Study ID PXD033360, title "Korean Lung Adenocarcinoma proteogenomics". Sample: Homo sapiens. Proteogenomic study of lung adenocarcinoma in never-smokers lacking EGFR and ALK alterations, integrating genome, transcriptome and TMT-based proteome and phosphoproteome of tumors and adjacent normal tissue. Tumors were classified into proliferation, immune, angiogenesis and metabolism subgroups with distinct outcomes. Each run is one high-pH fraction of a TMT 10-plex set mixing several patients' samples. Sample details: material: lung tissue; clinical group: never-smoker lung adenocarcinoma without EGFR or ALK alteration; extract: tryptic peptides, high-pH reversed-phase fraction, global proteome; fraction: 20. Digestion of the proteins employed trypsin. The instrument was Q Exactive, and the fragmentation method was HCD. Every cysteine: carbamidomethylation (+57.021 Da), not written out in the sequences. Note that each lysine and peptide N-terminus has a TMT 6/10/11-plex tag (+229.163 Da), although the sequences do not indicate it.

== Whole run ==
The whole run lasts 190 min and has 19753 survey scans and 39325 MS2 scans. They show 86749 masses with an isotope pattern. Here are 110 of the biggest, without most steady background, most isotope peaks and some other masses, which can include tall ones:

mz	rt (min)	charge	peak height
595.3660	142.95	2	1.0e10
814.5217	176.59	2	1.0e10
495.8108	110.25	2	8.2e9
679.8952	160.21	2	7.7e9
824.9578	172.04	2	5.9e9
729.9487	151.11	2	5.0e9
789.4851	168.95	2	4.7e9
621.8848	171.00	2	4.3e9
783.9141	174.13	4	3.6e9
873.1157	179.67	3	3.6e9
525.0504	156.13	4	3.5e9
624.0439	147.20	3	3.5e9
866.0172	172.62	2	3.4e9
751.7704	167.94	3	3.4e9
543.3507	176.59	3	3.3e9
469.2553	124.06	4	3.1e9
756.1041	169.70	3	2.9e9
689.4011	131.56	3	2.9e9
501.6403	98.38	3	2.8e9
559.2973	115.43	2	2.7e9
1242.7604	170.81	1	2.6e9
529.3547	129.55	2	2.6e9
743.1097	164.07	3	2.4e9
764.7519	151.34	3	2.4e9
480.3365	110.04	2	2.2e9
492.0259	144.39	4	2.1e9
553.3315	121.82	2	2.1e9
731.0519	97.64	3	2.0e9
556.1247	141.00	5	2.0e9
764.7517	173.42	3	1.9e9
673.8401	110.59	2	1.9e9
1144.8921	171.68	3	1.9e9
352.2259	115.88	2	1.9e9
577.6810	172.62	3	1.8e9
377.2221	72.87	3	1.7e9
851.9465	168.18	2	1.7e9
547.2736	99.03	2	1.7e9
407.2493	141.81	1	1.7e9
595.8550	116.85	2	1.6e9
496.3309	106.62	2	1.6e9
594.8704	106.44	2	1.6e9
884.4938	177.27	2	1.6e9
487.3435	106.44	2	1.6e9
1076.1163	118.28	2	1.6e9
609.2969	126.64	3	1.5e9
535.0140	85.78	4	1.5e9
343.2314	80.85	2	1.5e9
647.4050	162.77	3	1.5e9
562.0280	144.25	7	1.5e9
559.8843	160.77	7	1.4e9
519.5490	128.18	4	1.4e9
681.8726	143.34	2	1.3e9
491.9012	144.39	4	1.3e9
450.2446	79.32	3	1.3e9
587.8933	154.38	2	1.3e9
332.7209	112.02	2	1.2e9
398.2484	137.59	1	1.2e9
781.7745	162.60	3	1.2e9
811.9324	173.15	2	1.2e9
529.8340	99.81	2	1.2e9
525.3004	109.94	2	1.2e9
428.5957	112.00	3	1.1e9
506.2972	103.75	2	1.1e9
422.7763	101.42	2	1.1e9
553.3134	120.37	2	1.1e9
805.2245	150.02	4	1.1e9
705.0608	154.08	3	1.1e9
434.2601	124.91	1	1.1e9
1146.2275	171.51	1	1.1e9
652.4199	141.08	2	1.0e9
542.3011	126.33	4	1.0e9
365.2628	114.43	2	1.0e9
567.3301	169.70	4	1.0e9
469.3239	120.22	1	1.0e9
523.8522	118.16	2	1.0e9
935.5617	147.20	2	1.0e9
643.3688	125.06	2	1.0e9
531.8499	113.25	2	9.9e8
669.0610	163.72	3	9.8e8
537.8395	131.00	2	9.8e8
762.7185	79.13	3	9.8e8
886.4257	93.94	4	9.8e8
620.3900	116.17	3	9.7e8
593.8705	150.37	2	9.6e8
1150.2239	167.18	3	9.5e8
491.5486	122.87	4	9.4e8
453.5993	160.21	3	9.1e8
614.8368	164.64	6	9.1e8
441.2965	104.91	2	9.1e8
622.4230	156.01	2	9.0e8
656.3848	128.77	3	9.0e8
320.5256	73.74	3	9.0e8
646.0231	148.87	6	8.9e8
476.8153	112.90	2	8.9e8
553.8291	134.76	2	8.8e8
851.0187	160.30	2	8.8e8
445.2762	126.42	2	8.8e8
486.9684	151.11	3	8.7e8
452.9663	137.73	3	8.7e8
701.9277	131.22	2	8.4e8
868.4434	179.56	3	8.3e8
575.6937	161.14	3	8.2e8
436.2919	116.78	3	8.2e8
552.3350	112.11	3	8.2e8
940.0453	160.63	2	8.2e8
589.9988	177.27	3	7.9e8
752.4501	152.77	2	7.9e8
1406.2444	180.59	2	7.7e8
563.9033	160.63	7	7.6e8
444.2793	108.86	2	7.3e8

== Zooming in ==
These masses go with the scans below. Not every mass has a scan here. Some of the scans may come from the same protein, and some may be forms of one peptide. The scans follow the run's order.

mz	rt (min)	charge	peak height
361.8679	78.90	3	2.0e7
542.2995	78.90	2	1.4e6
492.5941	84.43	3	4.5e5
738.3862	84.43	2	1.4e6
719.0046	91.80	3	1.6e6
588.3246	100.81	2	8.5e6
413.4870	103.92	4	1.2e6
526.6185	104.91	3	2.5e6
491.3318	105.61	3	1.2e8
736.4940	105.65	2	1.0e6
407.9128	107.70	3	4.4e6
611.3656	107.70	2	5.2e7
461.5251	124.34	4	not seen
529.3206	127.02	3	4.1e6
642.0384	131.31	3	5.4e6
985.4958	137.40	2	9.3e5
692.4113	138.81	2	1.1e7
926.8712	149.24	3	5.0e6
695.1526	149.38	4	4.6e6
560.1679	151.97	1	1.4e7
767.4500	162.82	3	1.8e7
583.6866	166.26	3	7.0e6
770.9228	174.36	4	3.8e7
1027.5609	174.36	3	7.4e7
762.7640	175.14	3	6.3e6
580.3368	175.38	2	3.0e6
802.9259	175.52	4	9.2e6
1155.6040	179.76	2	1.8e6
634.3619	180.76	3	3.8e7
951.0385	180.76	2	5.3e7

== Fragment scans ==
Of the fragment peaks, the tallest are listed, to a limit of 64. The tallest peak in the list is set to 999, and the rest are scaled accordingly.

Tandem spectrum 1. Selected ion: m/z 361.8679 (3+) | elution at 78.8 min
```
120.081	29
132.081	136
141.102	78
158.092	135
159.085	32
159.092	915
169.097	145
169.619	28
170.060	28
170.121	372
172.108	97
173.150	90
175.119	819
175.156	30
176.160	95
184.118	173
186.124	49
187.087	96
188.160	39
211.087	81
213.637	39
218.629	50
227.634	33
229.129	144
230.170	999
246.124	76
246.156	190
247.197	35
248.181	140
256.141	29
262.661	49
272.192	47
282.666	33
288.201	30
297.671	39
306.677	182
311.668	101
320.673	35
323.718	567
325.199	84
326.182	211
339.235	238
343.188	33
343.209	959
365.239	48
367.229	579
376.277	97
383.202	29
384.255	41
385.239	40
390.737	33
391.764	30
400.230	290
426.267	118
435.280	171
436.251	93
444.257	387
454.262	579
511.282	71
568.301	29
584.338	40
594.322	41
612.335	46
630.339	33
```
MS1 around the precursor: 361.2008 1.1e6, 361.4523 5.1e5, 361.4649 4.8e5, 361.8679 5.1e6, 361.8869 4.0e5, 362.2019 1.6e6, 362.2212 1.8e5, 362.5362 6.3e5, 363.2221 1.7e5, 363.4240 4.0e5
Matched peaks:
175.119	y1 +R
246.156	y2 +A
343.209	y3 +P
172.108	y3++
444.257	y4 +T
630.339	y5 +W
367.229	b1 +H
184.118	b1++
454.262	b2 +S
227.634	b2++
320.673	b3++ +W
158.092	y1-NH3
229.129	y2-NH3
325.199	y3-H2O
326.182	y3-NH3
436.251	b2-H2O
218.629	b2-H2O++
311.668	b3-H2O++
339.235	a1
426.267	a2
141.102	int(PA-CO)
169.097	int(PA)
159.092	immonium W
230.170	intact tag
Putative peptide: HSWTPAR, 0.99

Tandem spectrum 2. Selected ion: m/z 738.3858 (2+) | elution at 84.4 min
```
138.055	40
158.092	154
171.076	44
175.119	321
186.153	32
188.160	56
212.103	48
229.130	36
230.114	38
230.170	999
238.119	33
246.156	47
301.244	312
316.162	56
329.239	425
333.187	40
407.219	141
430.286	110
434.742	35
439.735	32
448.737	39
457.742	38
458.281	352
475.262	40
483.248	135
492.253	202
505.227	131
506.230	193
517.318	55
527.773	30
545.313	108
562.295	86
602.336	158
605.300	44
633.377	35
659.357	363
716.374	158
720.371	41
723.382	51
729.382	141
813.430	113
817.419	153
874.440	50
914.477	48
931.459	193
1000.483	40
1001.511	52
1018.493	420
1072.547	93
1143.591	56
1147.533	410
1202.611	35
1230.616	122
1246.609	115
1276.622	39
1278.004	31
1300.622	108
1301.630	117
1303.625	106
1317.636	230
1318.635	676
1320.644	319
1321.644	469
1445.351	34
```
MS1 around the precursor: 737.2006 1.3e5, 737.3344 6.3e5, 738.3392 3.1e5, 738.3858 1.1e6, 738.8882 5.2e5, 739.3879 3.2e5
Matched peaks:
175.119	y1 +R
246.156	y2 +A
333.187	y3 +S
475.262	y5 +AA
562.295	y6 +S
817.419	y9 +PGT
874.440	y10 +G
931.459	y11 +G
1018.493	y12 +S
1147.533	y13 +E
329.239	b1 +V
458.281	b2 +E
545.313	b3 +S
602.336	b4 +G
659.357	b5 +G
813.430	b7 +PG
914.477	b8 +T
1001.511	b9 +S
1072.547	b10 +A
1143.591	b11 +A
1230.616	b12 +S
158.092	y1-NH3
229.130	y2-NH3
316.162	y3-NH3
1000.483	y12-H2O
301.244	a1
430.286	a2
517.318	a3
729.382	p-H2O++
212.103	int(GGP)
230.114	int(SAA)
230.170	intact tag
Putative peptide: VESGGPGTSAASAR, 0.99

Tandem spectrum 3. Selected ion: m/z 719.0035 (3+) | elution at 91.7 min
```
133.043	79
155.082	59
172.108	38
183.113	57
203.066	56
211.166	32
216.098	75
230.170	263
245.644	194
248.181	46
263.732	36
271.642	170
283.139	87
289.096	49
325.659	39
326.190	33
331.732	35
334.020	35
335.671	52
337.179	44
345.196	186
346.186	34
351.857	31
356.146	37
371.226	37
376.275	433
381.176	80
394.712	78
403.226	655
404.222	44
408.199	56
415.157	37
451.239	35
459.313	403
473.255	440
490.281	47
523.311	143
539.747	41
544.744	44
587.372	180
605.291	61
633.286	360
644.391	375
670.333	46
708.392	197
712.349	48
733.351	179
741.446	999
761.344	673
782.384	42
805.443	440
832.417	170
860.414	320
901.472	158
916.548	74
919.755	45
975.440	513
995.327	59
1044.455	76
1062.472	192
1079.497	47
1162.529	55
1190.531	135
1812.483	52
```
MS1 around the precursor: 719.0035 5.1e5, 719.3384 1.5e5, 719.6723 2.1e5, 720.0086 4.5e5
Matched peaks:
376.275	y1 +K
523.311	y2 +M(+15.99)
326.190	y3++ +Q
708.392	y4 +G
805.443	y5 +P
403.226	y5++
345.196	b1 +D
473.255	b2 +Q
633.286	b3 +C
761.344	b4 +Q
860.414	b5 +V
975.440	b6 +D
1062.472	b7 +S
1190.531	b8 +Q
459.313	y2-CH4SO
587.372	y3-CH4SO
644.391	y4-CH4SO
346.186	y4-NH3++
741.446	y5-CH4SO
371.226	y5-CH4SO++
394.712	y5-NH3++
901.472	y6-CH4SO
1044.455	b7-H2O
605.291	a3
733.351	a4
832.417	a5
1162.529	a8
155.082	int(PG)
203.066	int(DS)
216.098	int(SQ)
283.139	int(PGQ)
289.096	int(QC)
133.043	immonium C(cam)
230.170	intact tag
Putative peptide: DQCQVDSQCPGQM(+15.99)K, 0.99

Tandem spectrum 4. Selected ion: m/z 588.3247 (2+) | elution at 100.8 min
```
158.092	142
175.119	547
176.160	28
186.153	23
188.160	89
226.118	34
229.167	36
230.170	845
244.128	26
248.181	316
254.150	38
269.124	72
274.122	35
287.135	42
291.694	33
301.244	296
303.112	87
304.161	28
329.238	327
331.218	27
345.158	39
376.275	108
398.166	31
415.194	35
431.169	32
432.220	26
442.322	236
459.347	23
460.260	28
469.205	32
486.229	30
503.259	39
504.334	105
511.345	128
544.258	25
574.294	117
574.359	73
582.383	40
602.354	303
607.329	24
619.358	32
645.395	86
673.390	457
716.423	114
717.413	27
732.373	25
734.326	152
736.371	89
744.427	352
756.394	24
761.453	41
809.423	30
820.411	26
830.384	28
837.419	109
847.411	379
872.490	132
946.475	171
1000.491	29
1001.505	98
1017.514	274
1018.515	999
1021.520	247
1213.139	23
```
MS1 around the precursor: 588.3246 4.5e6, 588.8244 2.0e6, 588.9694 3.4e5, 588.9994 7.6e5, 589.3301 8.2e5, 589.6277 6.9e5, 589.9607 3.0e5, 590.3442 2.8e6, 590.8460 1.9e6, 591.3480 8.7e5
Matched peaks:
175.119	y1 +R
304.161	y2 +E
432.220	y3 +Q
503.259	y4 +A
574.294	y5 +A
734.326	y6 +C
847.411	y7 +L
329.238	b1 +V
442.322	b2 +L
602.354	b3 +C
673.390	b4 +A
744.427	b5 +A
872.490	b6 +Q
158.092	y1-NH3
287.135	y2-NH3
415.194	y3-NH3
486.229	y4-NH3
830.384	y7-NH3
301.244	a1
574.359	a3
645.395	a4
274.122	int(LC)
303.112	int(CAA)
345.158	int(LCA)
431.169	int(CAAQ)
230.170	intact tag
Putative peptide: VLCAAQER, 0.99

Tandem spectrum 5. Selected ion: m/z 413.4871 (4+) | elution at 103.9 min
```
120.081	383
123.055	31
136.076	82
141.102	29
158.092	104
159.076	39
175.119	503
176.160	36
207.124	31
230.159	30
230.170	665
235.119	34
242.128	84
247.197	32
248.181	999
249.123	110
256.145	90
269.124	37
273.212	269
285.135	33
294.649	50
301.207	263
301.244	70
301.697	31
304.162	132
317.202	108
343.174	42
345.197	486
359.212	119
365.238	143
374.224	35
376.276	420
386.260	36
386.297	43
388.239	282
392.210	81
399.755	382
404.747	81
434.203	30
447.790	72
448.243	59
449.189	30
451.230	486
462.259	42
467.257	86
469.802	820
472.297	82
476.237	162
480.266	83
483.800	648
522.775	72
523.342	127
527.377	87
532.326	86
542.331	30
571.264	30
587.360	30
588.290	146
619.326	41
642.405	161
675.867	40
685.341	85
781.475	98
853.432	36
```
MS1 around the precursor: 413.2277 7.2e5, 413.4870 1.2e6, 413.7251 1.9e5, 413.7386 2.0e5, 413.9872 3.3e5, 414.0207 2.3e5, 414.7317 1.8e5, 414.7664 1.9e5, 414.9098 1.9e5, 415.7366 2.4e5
Matched peaks:
175.119	y1 +R
304.162	y2 +E
451.230	y3 +F
588.290	y4 +H
294.649	y4++
685.341	y5 +P
343.174	y5++
853.432	y7 +PA
619.326	y10++ +IDR
675.867	y11++ +L
301.207	b1 +A
527.377	b3 +LI
642.405	b4 +D
399.755	b5++ +R
483.800	b7++ +PA
532.326	b8++ +P
158.092	y1-NH3
434.203	y3-NH3
571.264	y4-NH3
781.475	b5-NH3
273.212	a1
386.297	a2
207.124	int(PH-CO)
235.119	int(PH)
285.135	int(HF)
120.081	immonium F
230.170	intact tag
Putative peptide: ALIDRPAPHFER, 0.99

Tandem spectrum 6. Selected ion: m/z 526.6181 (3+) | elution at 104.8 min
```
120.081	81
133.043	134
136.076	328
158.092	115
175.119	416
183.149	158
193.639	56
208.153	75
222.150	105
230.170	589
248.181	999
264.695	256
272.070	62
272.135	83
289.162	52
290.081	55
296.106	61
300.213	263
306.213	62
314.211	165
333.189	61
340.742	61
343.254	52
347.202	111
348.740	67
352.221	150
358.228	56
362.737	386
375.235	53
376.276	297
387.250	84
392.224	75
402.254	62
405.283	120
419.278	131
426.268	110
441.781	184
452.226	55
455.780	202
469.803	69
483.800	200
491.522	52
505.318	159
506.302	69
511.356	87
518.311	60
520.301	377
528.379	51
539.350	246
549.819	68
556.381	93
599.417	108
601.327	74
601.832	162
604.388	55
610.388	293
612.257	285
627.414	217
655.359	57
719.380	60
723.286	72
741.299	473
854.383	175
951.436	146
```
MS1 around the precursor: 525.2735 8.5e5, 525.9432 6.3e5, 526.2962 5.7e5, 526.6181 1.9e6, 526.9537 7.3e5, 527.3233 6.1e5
Matched peaks:
175.119	y1 +R
289.162	y2 +N
452.226	y3 +Y
612.257	y4 +C
741.299	y5 +E
854.383	y6 +I
951.436	y7 +P
193.639	b1++ +R
222.150	b2++ +G
556.381	b3 +L
627.414	b4 +A
314.211	b4++
362.737	b5++ +P
419.278	b6++ +I
483.800	b7++ +E
158.092	y1-NH3
272.135	y2-NH3
723.286	y5-H2O
426.268	b2-NH3
539.350	b3-NH3
610.388	b4-NH3
528.379	a3
599.417	a4
272.070	int(EC-H2O)
290.081	int(EC)
133.043	immonium C(cam)
136.076	immonium Y
230.170	intact tag
Putative peptide: RGLAPIECYNR, 0.99

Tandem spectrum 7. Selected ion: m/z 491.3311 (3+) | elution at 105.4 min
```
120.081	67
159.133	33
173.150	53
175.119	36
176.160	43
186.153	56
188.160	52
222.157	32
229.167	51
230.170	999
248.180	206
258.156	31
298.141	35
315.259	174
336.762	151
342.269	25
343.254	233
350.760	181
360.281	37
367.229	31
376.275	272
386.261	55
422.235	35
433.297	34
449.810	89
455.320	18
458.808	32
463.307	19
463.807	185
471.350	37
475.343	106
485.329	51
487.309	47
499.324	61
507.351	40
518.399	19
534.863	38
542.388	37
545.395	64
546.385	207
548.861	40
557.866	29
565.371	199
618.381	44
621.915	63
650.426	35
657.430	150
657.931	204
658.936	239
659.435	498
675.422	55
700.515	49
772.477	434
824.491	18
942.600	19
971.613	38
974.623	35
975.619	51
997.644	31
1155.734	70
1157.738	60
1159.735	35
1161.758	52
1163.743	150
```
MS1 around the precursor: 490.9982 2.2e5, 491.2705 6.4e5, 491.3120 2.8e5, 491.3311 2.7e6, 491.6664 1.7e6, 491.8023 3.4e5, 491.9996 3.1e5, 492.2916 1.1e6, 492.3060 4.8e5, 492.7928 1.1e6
Matched peaks:
376.275	y1 +K
475.343	y2 +V
546.385	y3 +A
675.422	y4 +E
772.477	y5 +P
565.371	y6++ +K
343.254	b1 +I
700.515	b2 +K
350.760	b2++
463.807	b4++ +PE
997.644	b5 +A
499.324	b5++
548.861	b6++ +V
315.259	a1
485.329	p-H2O+++
298.141	int(PEA)
230.170	intact tag
Putative peptide: IKPEAVK, 0.99

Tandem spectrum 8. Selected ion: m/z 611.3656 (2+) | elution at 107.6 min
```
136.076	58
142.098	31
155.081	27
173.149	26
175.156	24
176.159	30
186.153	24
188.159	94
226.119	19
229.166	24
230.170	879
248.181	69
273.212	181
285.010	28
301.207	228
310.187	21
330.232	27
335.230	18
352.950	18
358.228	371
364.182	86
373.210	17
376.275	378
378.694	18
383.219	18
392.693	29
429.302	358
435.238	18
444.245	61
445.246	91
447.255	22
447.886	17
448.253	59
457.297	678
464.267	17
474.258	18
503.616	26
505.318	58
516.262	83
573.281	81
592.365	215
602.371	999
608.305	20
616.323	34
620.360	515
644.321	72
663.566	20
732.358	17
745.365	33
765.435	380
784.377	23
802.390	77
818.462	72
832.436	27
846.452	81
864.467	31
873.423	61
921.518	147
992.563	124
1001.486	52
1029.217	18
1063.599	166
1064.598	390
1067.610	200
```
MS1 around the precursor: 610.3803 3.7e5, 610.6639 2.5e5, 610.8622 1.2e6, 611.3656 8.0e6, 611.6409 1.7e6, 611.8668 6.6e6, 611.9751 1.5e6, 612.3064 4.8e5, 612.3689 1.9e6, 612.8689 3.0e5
Matched peaks:
376.275	y1 +K
505.318	y2 +E
602.371	y3 +P
765.435	y4 +Y
383.219	y4++
921.518	y6 +GV
301.207	b1 +A
358.228	b2 +G
457.297	b3 +V
620.360	b4 +Y
846.452	b6 +PE
273.212	a1
330.232	a2
429.302	a3
592.365	a4
818.462	a6
136.076	immonium Y
230.170	intact tag
Putative peptide: AGVYPEK, 0.99

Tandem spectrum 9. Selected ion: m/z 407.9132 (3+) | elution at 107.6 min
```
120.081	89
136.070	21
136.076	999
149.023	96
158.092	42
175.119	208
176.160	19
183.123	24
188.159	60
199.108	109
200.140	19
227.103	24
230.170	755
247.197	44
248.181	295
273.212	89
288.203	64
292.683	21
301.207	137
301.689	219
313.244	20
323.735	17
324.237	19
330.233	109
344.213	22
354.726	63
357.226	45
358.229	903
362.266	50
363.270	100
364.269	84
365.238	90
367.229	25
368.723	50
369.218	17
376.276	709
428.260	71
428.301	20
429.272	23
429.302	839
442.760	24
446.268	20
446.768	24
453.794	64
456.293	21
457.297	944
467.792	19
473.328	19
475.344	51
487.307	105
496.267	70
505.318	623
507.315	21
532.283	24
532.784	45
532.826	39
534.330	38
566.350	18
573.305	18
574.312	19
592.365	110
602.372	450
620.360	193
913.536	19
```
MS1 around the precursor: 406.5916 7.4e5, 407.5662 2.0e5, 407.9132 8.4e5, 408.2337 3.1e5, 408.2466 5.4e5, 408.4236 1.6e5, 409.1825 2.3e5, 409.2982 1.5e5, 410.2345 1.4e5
The same neutral mass as scan 8, at another charge and at about the same time. Shared peaks include that scan's b1, b2, b3, b4, y1, y2 and y3.
Matched peaks:
376.276	y1 +K
505.318	y2 +E
602.372	y3 +P
301.689	y3++
301.207	b1 +A
358.229	b2 +G
457.297	b3 +V
620.360	b4 +Y
487.307	y2-H2O
292.683	y3-H2O++
273.212	a1
330.233	a2
429.302	a3
592.365	a4
199.108	int(PE-CO)
227.103	int(PE)
136.076	immonium Y
230.170	intact tag
Putative peptide: AGVYPEK, 0.95

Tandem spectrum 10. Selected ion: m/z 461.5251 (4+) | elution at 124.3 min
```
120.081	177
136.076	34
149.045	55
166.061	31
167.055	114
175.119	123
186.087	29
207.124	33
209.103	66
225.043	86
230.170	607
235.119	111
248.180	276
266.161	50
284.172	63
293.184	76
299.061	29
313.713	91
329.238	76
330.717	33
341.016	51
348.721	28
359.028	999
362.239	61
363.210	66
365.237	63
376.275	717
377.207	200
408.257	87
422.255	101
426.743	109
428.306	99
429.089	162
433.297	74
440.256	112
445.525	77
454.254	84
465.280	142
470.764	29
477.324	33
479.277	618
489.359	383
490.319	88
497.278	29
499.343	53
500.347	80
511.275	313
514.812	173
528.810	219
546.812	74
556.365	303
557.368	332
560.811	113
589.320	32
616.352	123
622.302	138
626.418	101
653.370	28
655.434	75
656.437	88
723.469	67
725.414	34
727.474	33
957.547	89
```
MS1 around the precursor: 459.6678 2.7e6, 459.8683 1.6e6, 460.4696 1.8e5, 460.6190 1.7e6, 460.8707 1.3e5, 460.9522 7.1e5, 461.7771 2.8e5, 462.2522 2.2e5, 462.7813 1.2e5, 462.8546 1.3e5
Matched peaks:
376.275	y1 +K
489.359	y2 +I
626.418	y3 +H
313.713	y3++
723.469	y4 +P
362.239	y4++
454.254	b5++
511.275	b6++ +N
560.811	b7++ +V
957.547	b6-CH4SO
445.525	p-CH4SO++++
120.081	immonium F
230.170	intact tag
Putative peptide: RM(+15.99)LNFNVPHIK, 0.98

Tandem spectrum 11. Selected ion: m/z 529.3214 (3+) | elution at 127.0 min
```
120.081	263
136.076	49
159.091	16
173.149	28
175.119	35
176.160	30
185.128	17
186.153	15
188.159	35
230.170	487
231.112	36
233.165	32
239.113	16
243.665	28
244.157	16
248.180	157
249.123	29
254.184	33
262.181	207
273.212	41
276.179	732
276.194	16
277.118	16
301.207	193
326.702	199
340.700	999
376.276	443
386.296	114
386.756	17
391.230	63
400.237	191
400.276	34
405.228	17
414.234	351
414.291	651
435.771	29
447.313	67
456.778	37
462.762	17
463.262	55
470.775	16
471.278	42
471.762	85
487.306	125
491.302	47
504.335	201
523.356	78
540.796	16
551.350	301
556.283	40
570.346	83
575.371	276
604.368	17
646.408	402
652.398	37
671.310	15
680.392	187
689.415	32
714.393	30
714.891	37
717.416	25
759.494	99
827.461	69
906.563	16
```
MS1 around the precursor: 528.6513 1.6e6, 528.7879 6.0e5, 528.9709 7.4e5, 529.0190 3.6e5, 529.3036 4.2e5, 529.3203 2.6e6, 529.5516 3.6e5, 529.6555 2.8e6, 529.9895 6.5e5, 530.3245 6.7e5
Matched peaks:
376.276	y1 +K
504.335	y2 +Q
575.371	y3 +A
646.408	y4 +A
759.494	y5 +L
906.563	y6 +F
301.207	b1 +A
414.291	b2 +I
551.350	b3 +H
276.179	b3++
680.392	b4 +E
340.700	b4++
827.461	b5 +F
414.234	b5++
470.775	b6++ +L
487.306	y2-NH3
244.157	y2-NH3++
405.228	b5-H2O++
273.212	a1
386.296	a2
523.356	a3
652.398	a4
185.128	int(LA)
249.123	int(EF-CO)
277.118	int(EF)
120.081	immonium F
230.170	intact tag
Putative peptide: AIHEFLAAQK, 0.99

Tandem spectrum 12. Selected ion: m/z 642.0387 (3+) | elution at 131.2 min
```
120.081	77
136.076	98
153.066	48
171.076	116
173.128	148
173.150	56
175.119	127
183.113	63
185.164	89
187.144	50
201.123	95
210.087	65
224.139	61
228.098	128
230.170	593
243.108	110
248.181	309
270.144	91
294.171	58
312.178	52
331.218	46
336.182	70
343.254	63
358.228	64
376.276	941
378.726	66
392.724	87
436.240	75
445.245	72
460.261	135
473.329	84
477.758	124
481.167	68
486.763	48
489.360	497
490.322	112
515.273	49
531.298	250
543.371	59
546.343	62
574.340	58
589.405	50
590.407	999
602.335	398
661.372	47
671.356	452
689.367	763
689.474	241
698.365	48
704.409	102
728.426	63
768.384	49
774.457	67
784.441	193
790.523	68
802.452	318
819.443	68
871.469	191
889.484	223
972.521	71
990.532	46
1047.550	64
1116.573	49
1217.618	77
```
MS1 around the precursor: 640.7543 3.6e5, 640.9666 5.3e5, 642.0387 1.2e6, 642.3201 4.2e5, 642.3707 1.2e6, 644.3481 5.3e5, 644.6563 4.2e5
Matched peaks:
376.276	y1 +K
489.360	y2 +I
590.407	y3 +T
689.474	y4 +V
790.523	y5 +T
331.218	b1 +T
460.261	b2 +E
531.298	b3 +A
602.335	b4 +A
689.367	b5 +S
802.452	b6 +L
889.484	b7 +S
990.532	b8 +T
1047.550	b9 +G
671.356	b5-H2O
784.441	b6-H2O
871.469	b7-H2O
972.521	b8-H2O
1116.573	b10-H2O
1217.618	b11-H2O
574.340	a4
661.372	a5
774.457	a6
173.128	int(SL-CO)
183.113	int(SL-H2O)
201.123	int(SL)
230.170	intact tag
Putative peptide: TEAASLSTGSTVTIK, 0.99

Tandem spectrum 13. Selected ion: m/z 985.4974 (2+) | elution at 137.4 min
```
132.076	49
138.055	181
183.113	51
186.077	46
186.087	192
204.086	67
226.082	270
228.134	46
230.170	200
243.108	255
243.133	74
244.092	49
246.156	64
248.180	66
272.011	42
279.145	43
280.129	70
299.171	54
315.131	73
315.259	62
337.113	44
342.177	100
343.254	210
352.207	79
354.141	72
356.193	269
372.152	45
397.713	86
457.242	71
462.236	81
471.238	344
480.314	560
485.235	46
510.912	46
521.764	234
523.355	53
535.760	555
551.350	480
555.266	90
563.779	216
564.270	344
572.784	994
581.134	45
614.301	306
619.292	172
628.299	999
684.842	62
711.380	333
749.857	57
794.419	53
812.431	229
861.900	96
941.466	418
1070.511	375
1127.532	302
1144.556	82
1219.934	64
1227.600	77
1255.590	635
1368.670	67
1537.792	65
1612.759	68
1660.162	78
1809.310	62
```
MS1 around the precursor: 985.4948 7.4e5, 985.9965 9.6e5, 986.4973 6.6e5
Matched peaks:
343.254	b1 +L
480.314	b2 +H
551.350	b3 +A
711.380	b4 +C
812.431	b5 +T
941.466	b6 +E
1070.511	b7 +E
535.760	b7++
1127.532	b8 +G
564.270	b8++
1255.590	b9 +Q
628.299	b9++
1368.670	b10 +L
684.842	b10++
794.419	b5-H2O
555.266	b8-H2O++
619.292	b9-H2O++
861.900	b13-NH3++
315.259	a1
523.355	a3
1227.600	a9
186.087	int(GQ)
226.082	int(EN-H2O)
228.134	int(QV)
243.108	int(NQ)
243.133	int(LE)
244.092	int(EN)
299.171	int(GQL)
315.131	int(EGQ)
342.177	int(NQV)
354.141	int(ENQ-H2O)
372.152	int(ENQ)
485.235	int(QLEN)
230.170	intact tag
Putative peptide: LHACTEEGQLENQVI, 0.99

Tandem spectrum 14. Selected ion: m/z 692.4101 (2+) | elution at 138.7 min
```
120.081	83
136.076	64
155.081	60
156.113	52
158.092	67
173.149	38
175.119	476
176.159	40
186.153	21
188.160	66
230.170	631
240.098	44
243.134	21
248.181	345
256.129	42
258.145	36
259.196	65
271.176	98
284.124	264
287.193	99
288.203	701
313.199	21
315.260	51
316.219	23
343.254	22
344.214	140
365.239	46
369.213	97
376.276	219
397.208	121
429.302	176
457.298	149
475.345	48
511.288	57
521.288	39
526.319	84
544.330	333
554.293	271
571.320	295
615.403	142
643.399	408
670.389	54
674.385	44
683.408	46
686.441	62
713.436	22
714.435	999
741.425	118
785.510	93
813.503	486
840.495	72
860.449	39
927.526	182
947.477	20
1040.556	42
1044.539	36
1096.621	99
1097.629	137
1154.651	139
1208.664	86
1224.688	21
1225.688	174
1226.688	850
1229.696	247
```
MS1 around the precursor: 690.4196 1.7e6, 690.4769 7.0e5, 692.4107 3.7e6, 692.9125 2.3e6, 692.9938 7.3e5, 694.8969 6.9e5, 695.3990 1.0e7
Matched peaks:
175.119	y1 +R
288.203	y2 +I
571.320	y5 +PGE
670.389	y6 +V
741.425	y7 +A
840.495	y8 +V
927.526	y9 +S
1097.629	y11 +GL
287.193	b1 +G
344.214	b2 +G
457.298	b3 +L
544.330	b4 +S
643.399	b5 +V
714.435	b6 +A
813.503	b7 +V
1096.621	b10 +PGE
158.092	y1-NH3
271.176	y2-NH3
554.293	y5-NH3
526.319	b4-H2O
259.196	a1
316.219	a2
429.302	a3
615.403	a5
686.441	a6
785.510	a7
683.408	p-H2O++
155.081	int(PG)
243.134	int(EI)
258.145	int(GLS)
284.124	int(PGE)
397.208	int(PGEI)
230.170	intact tag
Putative peptide: GGLSVAVPGEIR, 0.99

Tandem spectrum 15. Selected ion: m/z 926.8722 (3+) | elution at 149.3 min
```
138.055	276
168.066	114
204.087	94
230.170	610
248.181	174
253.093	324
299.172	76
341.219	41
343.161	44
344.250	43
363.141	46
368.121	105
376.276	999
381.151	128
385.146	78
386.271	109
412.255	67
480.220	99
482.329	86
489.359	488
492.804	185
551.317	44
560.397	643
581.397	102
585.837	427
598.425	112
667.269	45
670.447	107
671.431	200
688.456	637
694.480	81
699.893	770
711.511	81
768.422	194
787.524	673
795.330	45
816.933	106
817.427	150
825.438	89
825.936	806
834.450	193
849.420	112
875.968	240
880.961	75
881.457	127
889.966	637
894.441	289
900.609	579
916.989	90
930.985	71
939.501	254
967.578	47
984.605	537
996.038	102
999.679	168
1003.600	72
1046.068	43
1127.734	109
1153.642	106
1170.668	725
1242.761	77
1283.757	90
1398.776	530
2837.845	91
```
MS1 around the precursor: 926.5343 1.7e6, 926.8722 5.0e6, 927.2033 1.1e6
Matched peaks:
376.276	y1 +K
489.359	y2 +I
560.397	y3 +A
688.456	y4 +Q
787.524	y5 +V
900.609	y6 +L
999.679	y7 +V
1127.734	y8 +Q
1242.761	y9 +D
386.271	b1 +R
598.425	b3 +IV
711.511	b4 +I
984.605	b7 +TGD
492.804	b7++
1170.668	b9 +AD
585.837	b9++
1283.757	b10 +I
1398.776	b11 +D
699.893	b11++
768.422	b12++ +H
825.936	b13++ +D
889.966	b14++ +Q
939.501	b15++ +V
996.038	b16++ +L
670.447	y4-H2O
671.431	y4-NH3
482.329	b2-NH3
581.397	b3-NH3
694.480	b4-NH3
967.578	b7-NH3
1153.642	b9-NH3
816.933	b13-H2O++
817.427	b13-NH3++
880.961	b14-H2O++
881.457	b14-NH3++
930.985	b15-NH3++
253.093	int(DH)
299.172	int(VQA)
341.219	int(QVL)
343.161	int(DQV)
368.121	int(DHD)
381.151	int(HDQ)
412.255	int(LVQA)
480.220	int(HDQV)
230.170	intact tag
Putative peptide: RIVITGDADIDHDQVLVQAIK via the M+1 peak, 0.99

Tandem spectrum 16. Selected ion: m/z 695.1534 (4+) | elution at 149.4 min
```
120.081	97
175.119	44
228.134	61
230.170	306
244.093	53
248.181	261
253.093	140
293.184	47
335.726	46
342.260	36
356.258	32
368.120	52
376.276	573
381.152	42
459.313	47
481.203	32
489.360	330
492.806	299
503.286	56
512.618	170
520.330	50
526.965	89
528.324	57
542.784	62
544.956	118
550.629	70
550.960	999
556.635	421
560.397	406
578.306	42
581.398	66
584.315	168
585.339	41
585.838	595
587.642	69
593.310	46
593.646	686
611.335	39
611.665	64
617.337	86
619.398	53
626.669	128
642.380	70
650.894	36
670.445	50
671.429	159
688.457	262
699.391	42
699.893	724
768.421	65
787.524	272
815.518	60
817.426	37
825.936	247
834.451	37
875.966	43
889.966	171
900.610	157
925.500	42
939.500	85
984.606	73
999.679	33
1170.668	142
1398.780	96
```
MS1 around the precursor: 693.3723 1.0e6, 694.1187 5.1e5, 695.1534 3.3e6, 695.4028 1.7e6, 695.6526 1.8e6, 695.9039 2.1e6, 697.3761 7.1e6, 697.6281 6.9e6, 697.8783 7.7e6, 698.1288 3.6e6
Matched peaks:
376.276	y1 +K
489.360	y2 +I
560.397	y3 +A
688.457	y4 +Q
787.524	y5 +V
900.610	y6 +L
999.679	y7 +V
356.258	b4++
984.606	b7 +TGD
492.806	b7++
528.324	b8++ +A
1170.668	b9 +D
585.838	b9++
642.380	b10++ +I
1398.780	b11 +D
699.893	b11++
768.421	b12++ +H
512.618	b12+++
825.936	b13++ +D
550.960	b13+++
889.966	b14++ +Q
593.646	b14+++
939.500	b15++ +V
626.669	b15+++
670.445	y4-H2O
671.429	y4-NH3
581.398	b3-NH3
817.426	b13-NH3++
228.134	int(QV)
244.093	int(DQ)
253.093	int(DH)
368.120	int(DHD)
381.152	int(HDQ)
481.203	int(DIDH)
230.170	intact tag
Putative peptide: RIVITGDADIDHDQVLVQAIK, 0.99

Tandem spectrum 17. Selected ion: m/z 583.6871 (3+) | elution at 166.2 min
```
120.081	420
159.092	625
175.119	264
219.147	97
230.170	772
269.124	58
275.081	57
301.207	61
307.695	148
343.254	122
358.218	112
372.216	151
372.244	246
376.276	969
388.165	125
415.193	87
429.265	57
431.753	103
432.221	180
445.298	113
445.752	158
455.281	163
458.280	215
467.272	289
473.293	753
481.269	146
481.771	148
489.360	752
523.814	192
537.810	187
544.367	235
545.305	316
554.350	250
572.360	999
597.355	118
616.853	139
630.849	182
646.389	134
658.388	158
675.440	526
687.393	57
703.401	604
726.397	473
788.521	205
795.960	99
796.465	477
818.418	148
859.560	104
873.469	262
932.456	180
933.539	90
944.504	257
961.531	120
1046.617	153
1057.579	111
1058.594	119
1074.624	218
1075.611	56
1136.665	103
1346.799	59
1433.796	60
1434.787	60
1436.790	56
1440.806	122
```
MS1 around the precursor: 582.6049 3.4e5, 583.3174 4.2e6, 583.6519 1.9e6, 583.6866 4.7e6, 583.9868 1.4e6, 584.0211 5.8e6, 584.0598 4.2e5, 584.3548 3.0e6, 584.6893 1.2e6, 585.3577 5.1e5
Matched peaks:
376.276	y1 +K
489.360	y2 +L
675.440	y3 +W
788.521	y4 +L
859.560	y5 +A
646.389	y8++ +REF
343.254	b1 +I
458.280	b2 +D
307.695	b3++ +R
372.216	b4++ +E
445.752	b5++ +F
961.531	b6 +A
481.269	b6++
1074.624	b7 +L
537.810	b7++
630.849	b8++ +W
687.393	b9++ +L
597.355	b3-NH3
726.397	b4-NH3
873.469	b5-NH3
944.504	b6-NH3
1057.579	b7-NH3
933.539	a6
1046.617	a7
120.081	immonium F
159.092	immonium W
230.170	intact tag
481.771	b6++ isotope
Putative peptide: IDREFALWLK, 0.99
Apparently also in the isolation window: AATVMINCLLQER, 3+, precursor 583.32. Ions: y1 175.119, b2 372.244, y3 432.221, b3 473.293, y4 545.305, b4 572.360, y5 658.388, b5 703.401, y6 818.418, y7 932.456

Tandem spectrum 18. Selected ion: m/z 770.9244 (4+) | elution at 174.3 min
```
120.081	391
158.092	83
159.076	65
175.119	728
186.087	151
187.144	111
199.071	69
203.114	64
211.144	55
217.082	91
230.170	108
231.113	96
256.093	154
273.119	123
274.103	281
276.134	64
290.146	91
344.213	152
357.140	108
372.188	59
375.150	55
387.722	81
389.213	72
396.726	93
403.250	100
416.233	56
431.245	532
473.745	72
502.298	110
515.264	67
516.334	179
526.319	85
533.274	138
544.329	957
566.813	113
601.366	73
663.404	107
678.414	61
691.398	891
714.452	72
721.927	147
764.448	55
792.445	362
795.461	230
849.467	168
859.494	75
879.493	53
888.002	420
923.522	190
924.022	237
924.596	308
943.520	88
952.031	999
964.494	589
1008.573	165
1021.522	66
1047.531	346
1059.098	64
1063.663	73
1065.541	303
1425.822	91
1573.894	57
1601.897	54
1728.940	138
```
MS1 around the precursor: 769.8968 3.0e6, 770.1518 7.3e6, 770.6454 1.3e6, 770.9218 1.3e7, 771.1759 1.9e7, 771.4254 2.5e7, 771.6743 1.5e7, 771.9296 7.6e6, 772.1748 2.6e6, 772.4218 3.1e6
Matched peaks:
175.119	y1 +R
290.146	y2 +D
389.213	y3 +V
502.298	y4 +L
601.366	y5 +V
714.452	y6 +L
924.596	y8 +PL
678.414	y11++ +FQR
721.927	y12++ +S
795.461	y13++ +F
859.494	y14++ +Q
888.002	y15++ +G
923.522	y16++ +A
952.031	y17++ +G
1008.573	y18++ +L
1059.098	y19++ +T
344.213	b1 +N
431.245	b2 +S
544.329	b3 +L
691.398	b4 +F
792.445	b5 +T
849.467	b6 +G
964.494	b7 +D
1065.541	b8 +T
158.092	y1-NH3
273.119	y2-NH3
372.188	y3-NH3
1063.663	y9-NH3
1425.822	y12-NH3
879.493	y15-NH3++
943.520	y17-NH3++
526.319	b3-H2O
1047.531	b8-H2O
403.250	a2
516.334	a3
663.404	a4
764.448	a5
159.076	int(TG)
186.087	int(GQ)
199.071	int(DT-H2O)
211.144	int(PL)
217.082	int(DT)
256.093	int(TGD-H2O)
274.103	int(TGD)
276.134	int(QF)
375.150	int(TGDT)
120.081	immonium F
230.170	intact tag
924.022	y16++ isotope
Putative peptide: NSLFTGDTLGAGQFSFQRPLLVLVDR, 0.99

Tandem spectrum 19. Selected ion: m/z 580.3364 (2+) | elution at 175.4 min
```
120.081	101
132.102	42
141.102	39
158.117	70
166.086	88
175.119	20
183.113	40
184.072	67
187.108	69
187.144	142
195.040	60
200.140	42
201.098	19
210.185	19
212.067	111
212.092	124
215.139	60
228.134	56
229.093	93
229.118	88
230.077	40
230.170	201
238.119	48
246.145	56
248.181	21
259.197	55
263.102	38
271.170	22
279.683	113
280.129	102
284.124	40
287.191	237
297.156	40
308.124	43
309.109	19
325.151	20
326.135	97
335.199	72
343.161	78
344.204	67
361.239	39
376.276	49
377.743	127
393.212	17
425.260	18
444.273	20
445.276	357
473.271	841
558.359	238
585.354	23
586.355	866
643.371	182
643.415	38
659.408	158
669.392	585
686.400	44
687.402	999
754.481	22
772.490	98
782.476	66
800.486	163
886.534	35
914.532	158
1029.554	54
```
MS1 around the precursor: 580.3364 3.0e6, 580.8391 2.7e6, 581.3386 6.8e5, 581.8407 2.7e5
Matched peaks:
132.102	y1 +I
246.145	y2 +N
287.191	b1 +G
473.271	b2 +W
586.355	b3 +L
687.402	b4 +T
800.486	b5 +I
914.532	b6 +N
228.134	y2-H2O
229.118	y2-NH3
343.161	y3-NH3
669.392	b4-H2O
782.476	b5-H2O
259.197	a1
445.276	a2
558.359	a3
659.408	a4
772.490	a5
886.534	a6
187.144	int(LT-CO)
201.098	int(NN-CO)
215.139	int(LT)
229.093	int(NN)
230.170	intact tag
Putative peptide: GWLTINNI, 0.99

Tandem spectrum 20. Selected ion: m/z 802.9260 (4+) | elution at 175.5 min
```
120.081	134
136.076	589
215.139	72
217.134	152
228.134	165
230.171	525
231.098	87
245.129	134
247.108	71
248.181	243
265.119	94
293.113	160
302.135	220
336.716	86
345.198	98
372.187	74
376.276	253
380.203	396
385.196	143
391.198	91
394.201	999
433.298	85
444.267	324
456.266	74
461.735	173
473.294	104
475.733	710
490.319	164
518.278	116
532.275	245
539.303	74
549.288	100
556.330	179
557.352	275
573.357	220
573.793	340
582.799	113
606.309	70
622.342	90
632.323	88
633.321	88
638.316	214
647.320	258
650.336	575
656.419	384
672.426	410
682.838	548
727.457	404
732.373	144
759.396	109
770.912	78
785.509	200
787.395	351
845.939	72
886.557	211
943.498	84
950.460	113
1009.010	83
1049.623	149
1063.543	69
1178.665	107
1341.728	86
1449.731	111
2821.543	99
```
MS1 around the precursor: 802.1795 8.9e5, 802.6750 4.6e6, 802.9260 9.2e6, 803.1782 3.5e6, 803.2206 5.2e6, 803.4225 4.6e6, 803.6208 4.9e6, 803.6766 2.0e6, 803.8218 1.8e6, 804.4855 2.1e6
Matched peaks:
376.276	y1 +K
490.319	y2 +N
345.198	b1 +D
549.288	b3 +FG
650.336	b4 +T
787.395	b5 +H
394.201	b5++
950.460	b6 +Y
475.733	b6++
1063.543	b7 +I
532.275	b7++
582.799	b8++ +T
647.320	b9++ +E
682.838	b10++ +A
732.373	b11++ +V
845.939	b14++ +LGG
473.294	y2-NH3
573.357	y3-CH4SO
672.426	y4-CH4SO
785.509	y5-CH4SO
886.557	y6-CH4SO
1049.623	y7-CH4SO
1178.665	y8-CH4SO
1341.728	y9-CH4SO
632.323	b4-H2O
385.196	b5-H2O++
573.793	b8-H2O++
638.316	b9-H2O++
622.342	a4
759.396	a5
215.139	int(IT)
228.134	int(LGG)
231.098	int(TE)
247.108	int(YT-H2O)
265.119	int(YT)
293.113	int(YE)
302.135	int(TEA)
391.198	int(GGIY)
120.081	immonium F
136.076	immonium Y
230.171	intact tag
Putative peptide: DFGTHYITEAVLGGIYEYTLVM(+15.99)NK, 0.90

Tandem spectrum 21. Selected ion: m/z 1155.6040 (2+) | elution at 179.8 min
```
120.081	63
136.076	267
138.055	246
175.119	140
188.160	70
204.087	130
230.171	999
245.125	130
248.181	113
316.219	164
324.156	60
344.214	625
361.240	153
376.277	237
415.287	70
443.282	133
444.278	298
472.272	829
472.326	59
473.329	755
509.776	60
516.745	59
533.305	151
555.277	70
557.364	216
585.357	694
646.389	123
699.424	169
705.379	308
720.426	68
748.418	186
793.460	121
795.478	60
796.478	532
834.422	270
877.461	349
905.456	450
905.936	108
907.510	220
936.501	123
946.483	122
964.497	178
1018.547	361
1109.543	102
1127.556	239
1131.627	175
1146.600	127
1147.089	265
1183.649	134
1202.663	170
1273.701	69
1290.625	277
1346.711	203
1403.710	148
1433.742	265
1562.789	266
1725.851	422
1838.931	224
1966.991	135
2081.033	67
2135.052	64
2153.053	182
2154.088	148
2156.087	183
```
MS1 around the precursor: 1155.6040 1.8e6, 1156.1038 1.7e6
Matched peaks:
175.119	y1 +R
533.305	y5
646.389	y6 +I
793.460	y7 +F
907.510	y8 +N
1183.649	y10 +YL
1346.711	y11 +Y
1433.742	y12 +S
1562.789	y13 +E
1725.851	y14 +Y
1838.931	y15 +L
1966.991	y16 +Q
344.214	b1 +N
472.272	b2 +Q
585.357	b3 +L
748.418	b4 +Y
877.461	b5 +E
964.497	b6 +S
1127.556	b7 +Y
1290.625	b8 +Y
1403.710	b9 +L
245.125	y2-NH3
946.483	b6-H2O
1109.543	b7-H2O
316.219	a1
444.278	a2
557.364	a3
720.426	a4
936.501	a6
1146.600	p-H2O++
1147.089	p-NH3++
120.081	immonium F
136.076	immonium Y
230.171	intact tag
Putative peptide: NQLYESYYLNFISAISR, 0.99
Apparently also in the isolation window: NVFDEAILAALEPPEPK, 2+, precursor 1156.15. Ions: y1 376.277, b2 443.282, y2 473.329, y4 699.424, b4 705.379, y5 796.478, b5 834.422, b6 905.456, b7 1018.547, b8 1131.627, b9 1202.663, b10 1273.701

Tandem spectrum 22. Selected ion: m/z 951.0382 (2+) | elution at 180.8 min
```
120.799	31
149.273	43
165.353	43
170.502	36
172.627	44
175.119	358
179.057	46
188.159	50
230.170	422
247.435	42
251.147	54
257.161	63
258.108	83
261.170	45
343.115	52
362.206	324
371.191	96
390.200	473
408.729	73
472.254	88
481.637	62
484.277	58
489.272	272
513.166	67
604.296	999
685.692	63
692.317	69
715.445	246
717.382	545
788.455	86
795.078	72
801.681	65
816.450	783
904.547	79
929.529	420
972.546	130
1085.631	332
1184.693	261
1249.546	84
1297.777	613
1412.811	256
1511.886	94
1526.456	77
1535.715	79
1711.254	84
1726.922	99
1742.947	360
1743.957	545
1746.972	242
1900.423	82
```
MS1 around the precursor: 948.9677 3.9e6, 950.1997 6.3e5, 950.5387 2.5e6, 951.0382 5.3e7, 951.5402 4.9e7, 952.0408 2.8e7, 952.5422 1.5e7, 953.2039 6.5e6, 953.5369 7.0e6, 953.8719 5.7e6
Matched peaks:
175.119	y1 +R
715.445	y6
972.546	y8 +QE
1085.631	y9 +I
1184.693	y10 +V
1297.777	y11 +L
1511.886	y13 +VD
390.200	b1 +C
489.272	b2 +V
604.296	b3 +D
717.382	b4 +L
816.450	b5 +V
929.529	b6 +I
1412.811	b10
257.161	y2-NH3
472.254	y4-NH3
362.206	a1
788.455	a5
258.108	int(QE)
371.191	int(IQE)
484.277	int(IQEL)
230.170	intact tag
Putative peptide: CVDLVIQELINTVR, 0.99

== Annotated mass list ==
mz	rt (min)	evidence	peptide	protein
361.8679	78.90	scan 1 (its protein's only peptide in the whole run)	HSWTPAR	IGLV7-43 (or a close relative) (rests on one peptide)
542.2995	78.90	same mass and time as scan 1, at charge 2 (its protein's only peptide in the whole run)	HSWTPAR	IGLV7-43 (or a close relative) (rests on one peptide)
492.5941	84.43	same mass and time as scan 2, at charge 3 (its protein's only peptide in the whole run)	VESGGPGTSAASAR	MMTAG2 (rests on one peptide)
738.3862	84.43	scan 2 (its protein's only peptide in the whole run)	VESGGPGTSAASAR	MMTAG2 (rests on one peptide)
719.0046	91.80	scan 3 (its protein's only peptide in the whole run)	DQCQVDSQCPGQM(+15.99)K	WFDC2 (rests on one peptide)
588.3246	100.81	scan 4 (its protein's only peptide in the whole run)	VLCAAQER	RHPN2 (or a close relative) (rests on one peptide)
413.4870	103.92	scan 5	ALIDRPAPHFER	EPB41
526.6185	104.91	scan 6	RGLAPIECYNR	SMCHD1
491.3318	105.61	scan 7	IKPEAVK	CLC
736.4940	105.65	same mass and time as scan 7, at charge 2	IKPEAVK	CLC
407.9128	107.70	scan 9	AGVYPEK	DNM2
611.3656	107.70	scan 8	AGVYPEK	DNM2
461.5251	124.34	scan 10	RM(+15.99)LNFNVPHIK	SCFD1
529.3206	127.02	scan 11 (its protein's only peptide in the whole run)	AIHEFLAAQK	BOD1 (rests on one peptide)
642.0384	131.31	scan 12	TEAASLSTGSTVTIK	CLC
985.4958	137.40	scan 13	LHACTEEGQLENQVI	SNX27
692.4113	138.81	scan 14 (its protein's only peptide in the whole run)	GGLSVAVPGEIR	GGT1 (or a close relative) (rests on one peptide)
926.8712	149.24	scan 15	RIVITGDADIDHDQVLVQAIK via the M+1 peak	EPB41
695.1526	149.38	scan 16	RIVITGDADIDHDQVLVQAIK	EPB41
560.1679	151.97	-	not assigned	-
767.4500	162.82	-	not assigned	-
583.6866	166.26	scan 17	IDREFALWLK	SMCHD1
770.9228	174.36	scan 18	NSLFTGDTLGAGQFSFQRPLLVLVDR	SCFD1
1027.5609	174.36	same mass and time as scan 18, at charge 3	NSLFTGDTLGAGQFSFQRPLLVLVDR	SCFD1
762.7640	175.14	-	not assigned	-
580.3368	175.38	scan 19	GWLTINNI	DNM2 (or a close relative)
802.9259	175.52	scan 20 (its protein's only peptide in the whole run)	DFGTHYITEAVLGGIYEYTLVM(+15.99)NK	C8B (rests on one peptide)
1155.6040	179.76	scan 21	NQLYESYYLNFISAISR	SCFD1
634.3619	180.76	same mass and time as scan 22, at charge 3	CVDLVIQELINTVR	DNM2
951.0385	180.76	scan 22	CVDLVIQELINTVR	DNM2

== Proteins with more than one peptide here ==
- Scans 5, 15 and 16: 2 peptides of Protein 4.1 (EPB41, P11171). These scans cover residues 522-533 and 819-839 of its 864 residues.
- Scans 6 and 17: 2 peptides of Structural maintenance of chromosomes flexible hinge domain-containing protein 1 (SMCHD1, A6NHR9). These scans cover residues 498-508 and 555-564 of its 2005 residues.
- Scans 7 and 12: 2 peptides of Galectin-10 (CLC, Q05315). These scans cover residues 9-23 and 116-122 of its 142 residues.
- Scans 8, 9, 19 and 22: 3 peptides of Dynamin-2 (DNM2, P50570). These scans cover residues 427-440, 524-531 and 623-629 of its 870 residues. 1 of the peptides could also come from a close relative.
- Scans 10, 18 and 21: 3 peptides of Sec1 family domain-containing protein 1 (SCFD1, Q8WVM8). These scans cover residues 25-35, 108-124 and 238-263 of its 642 residues.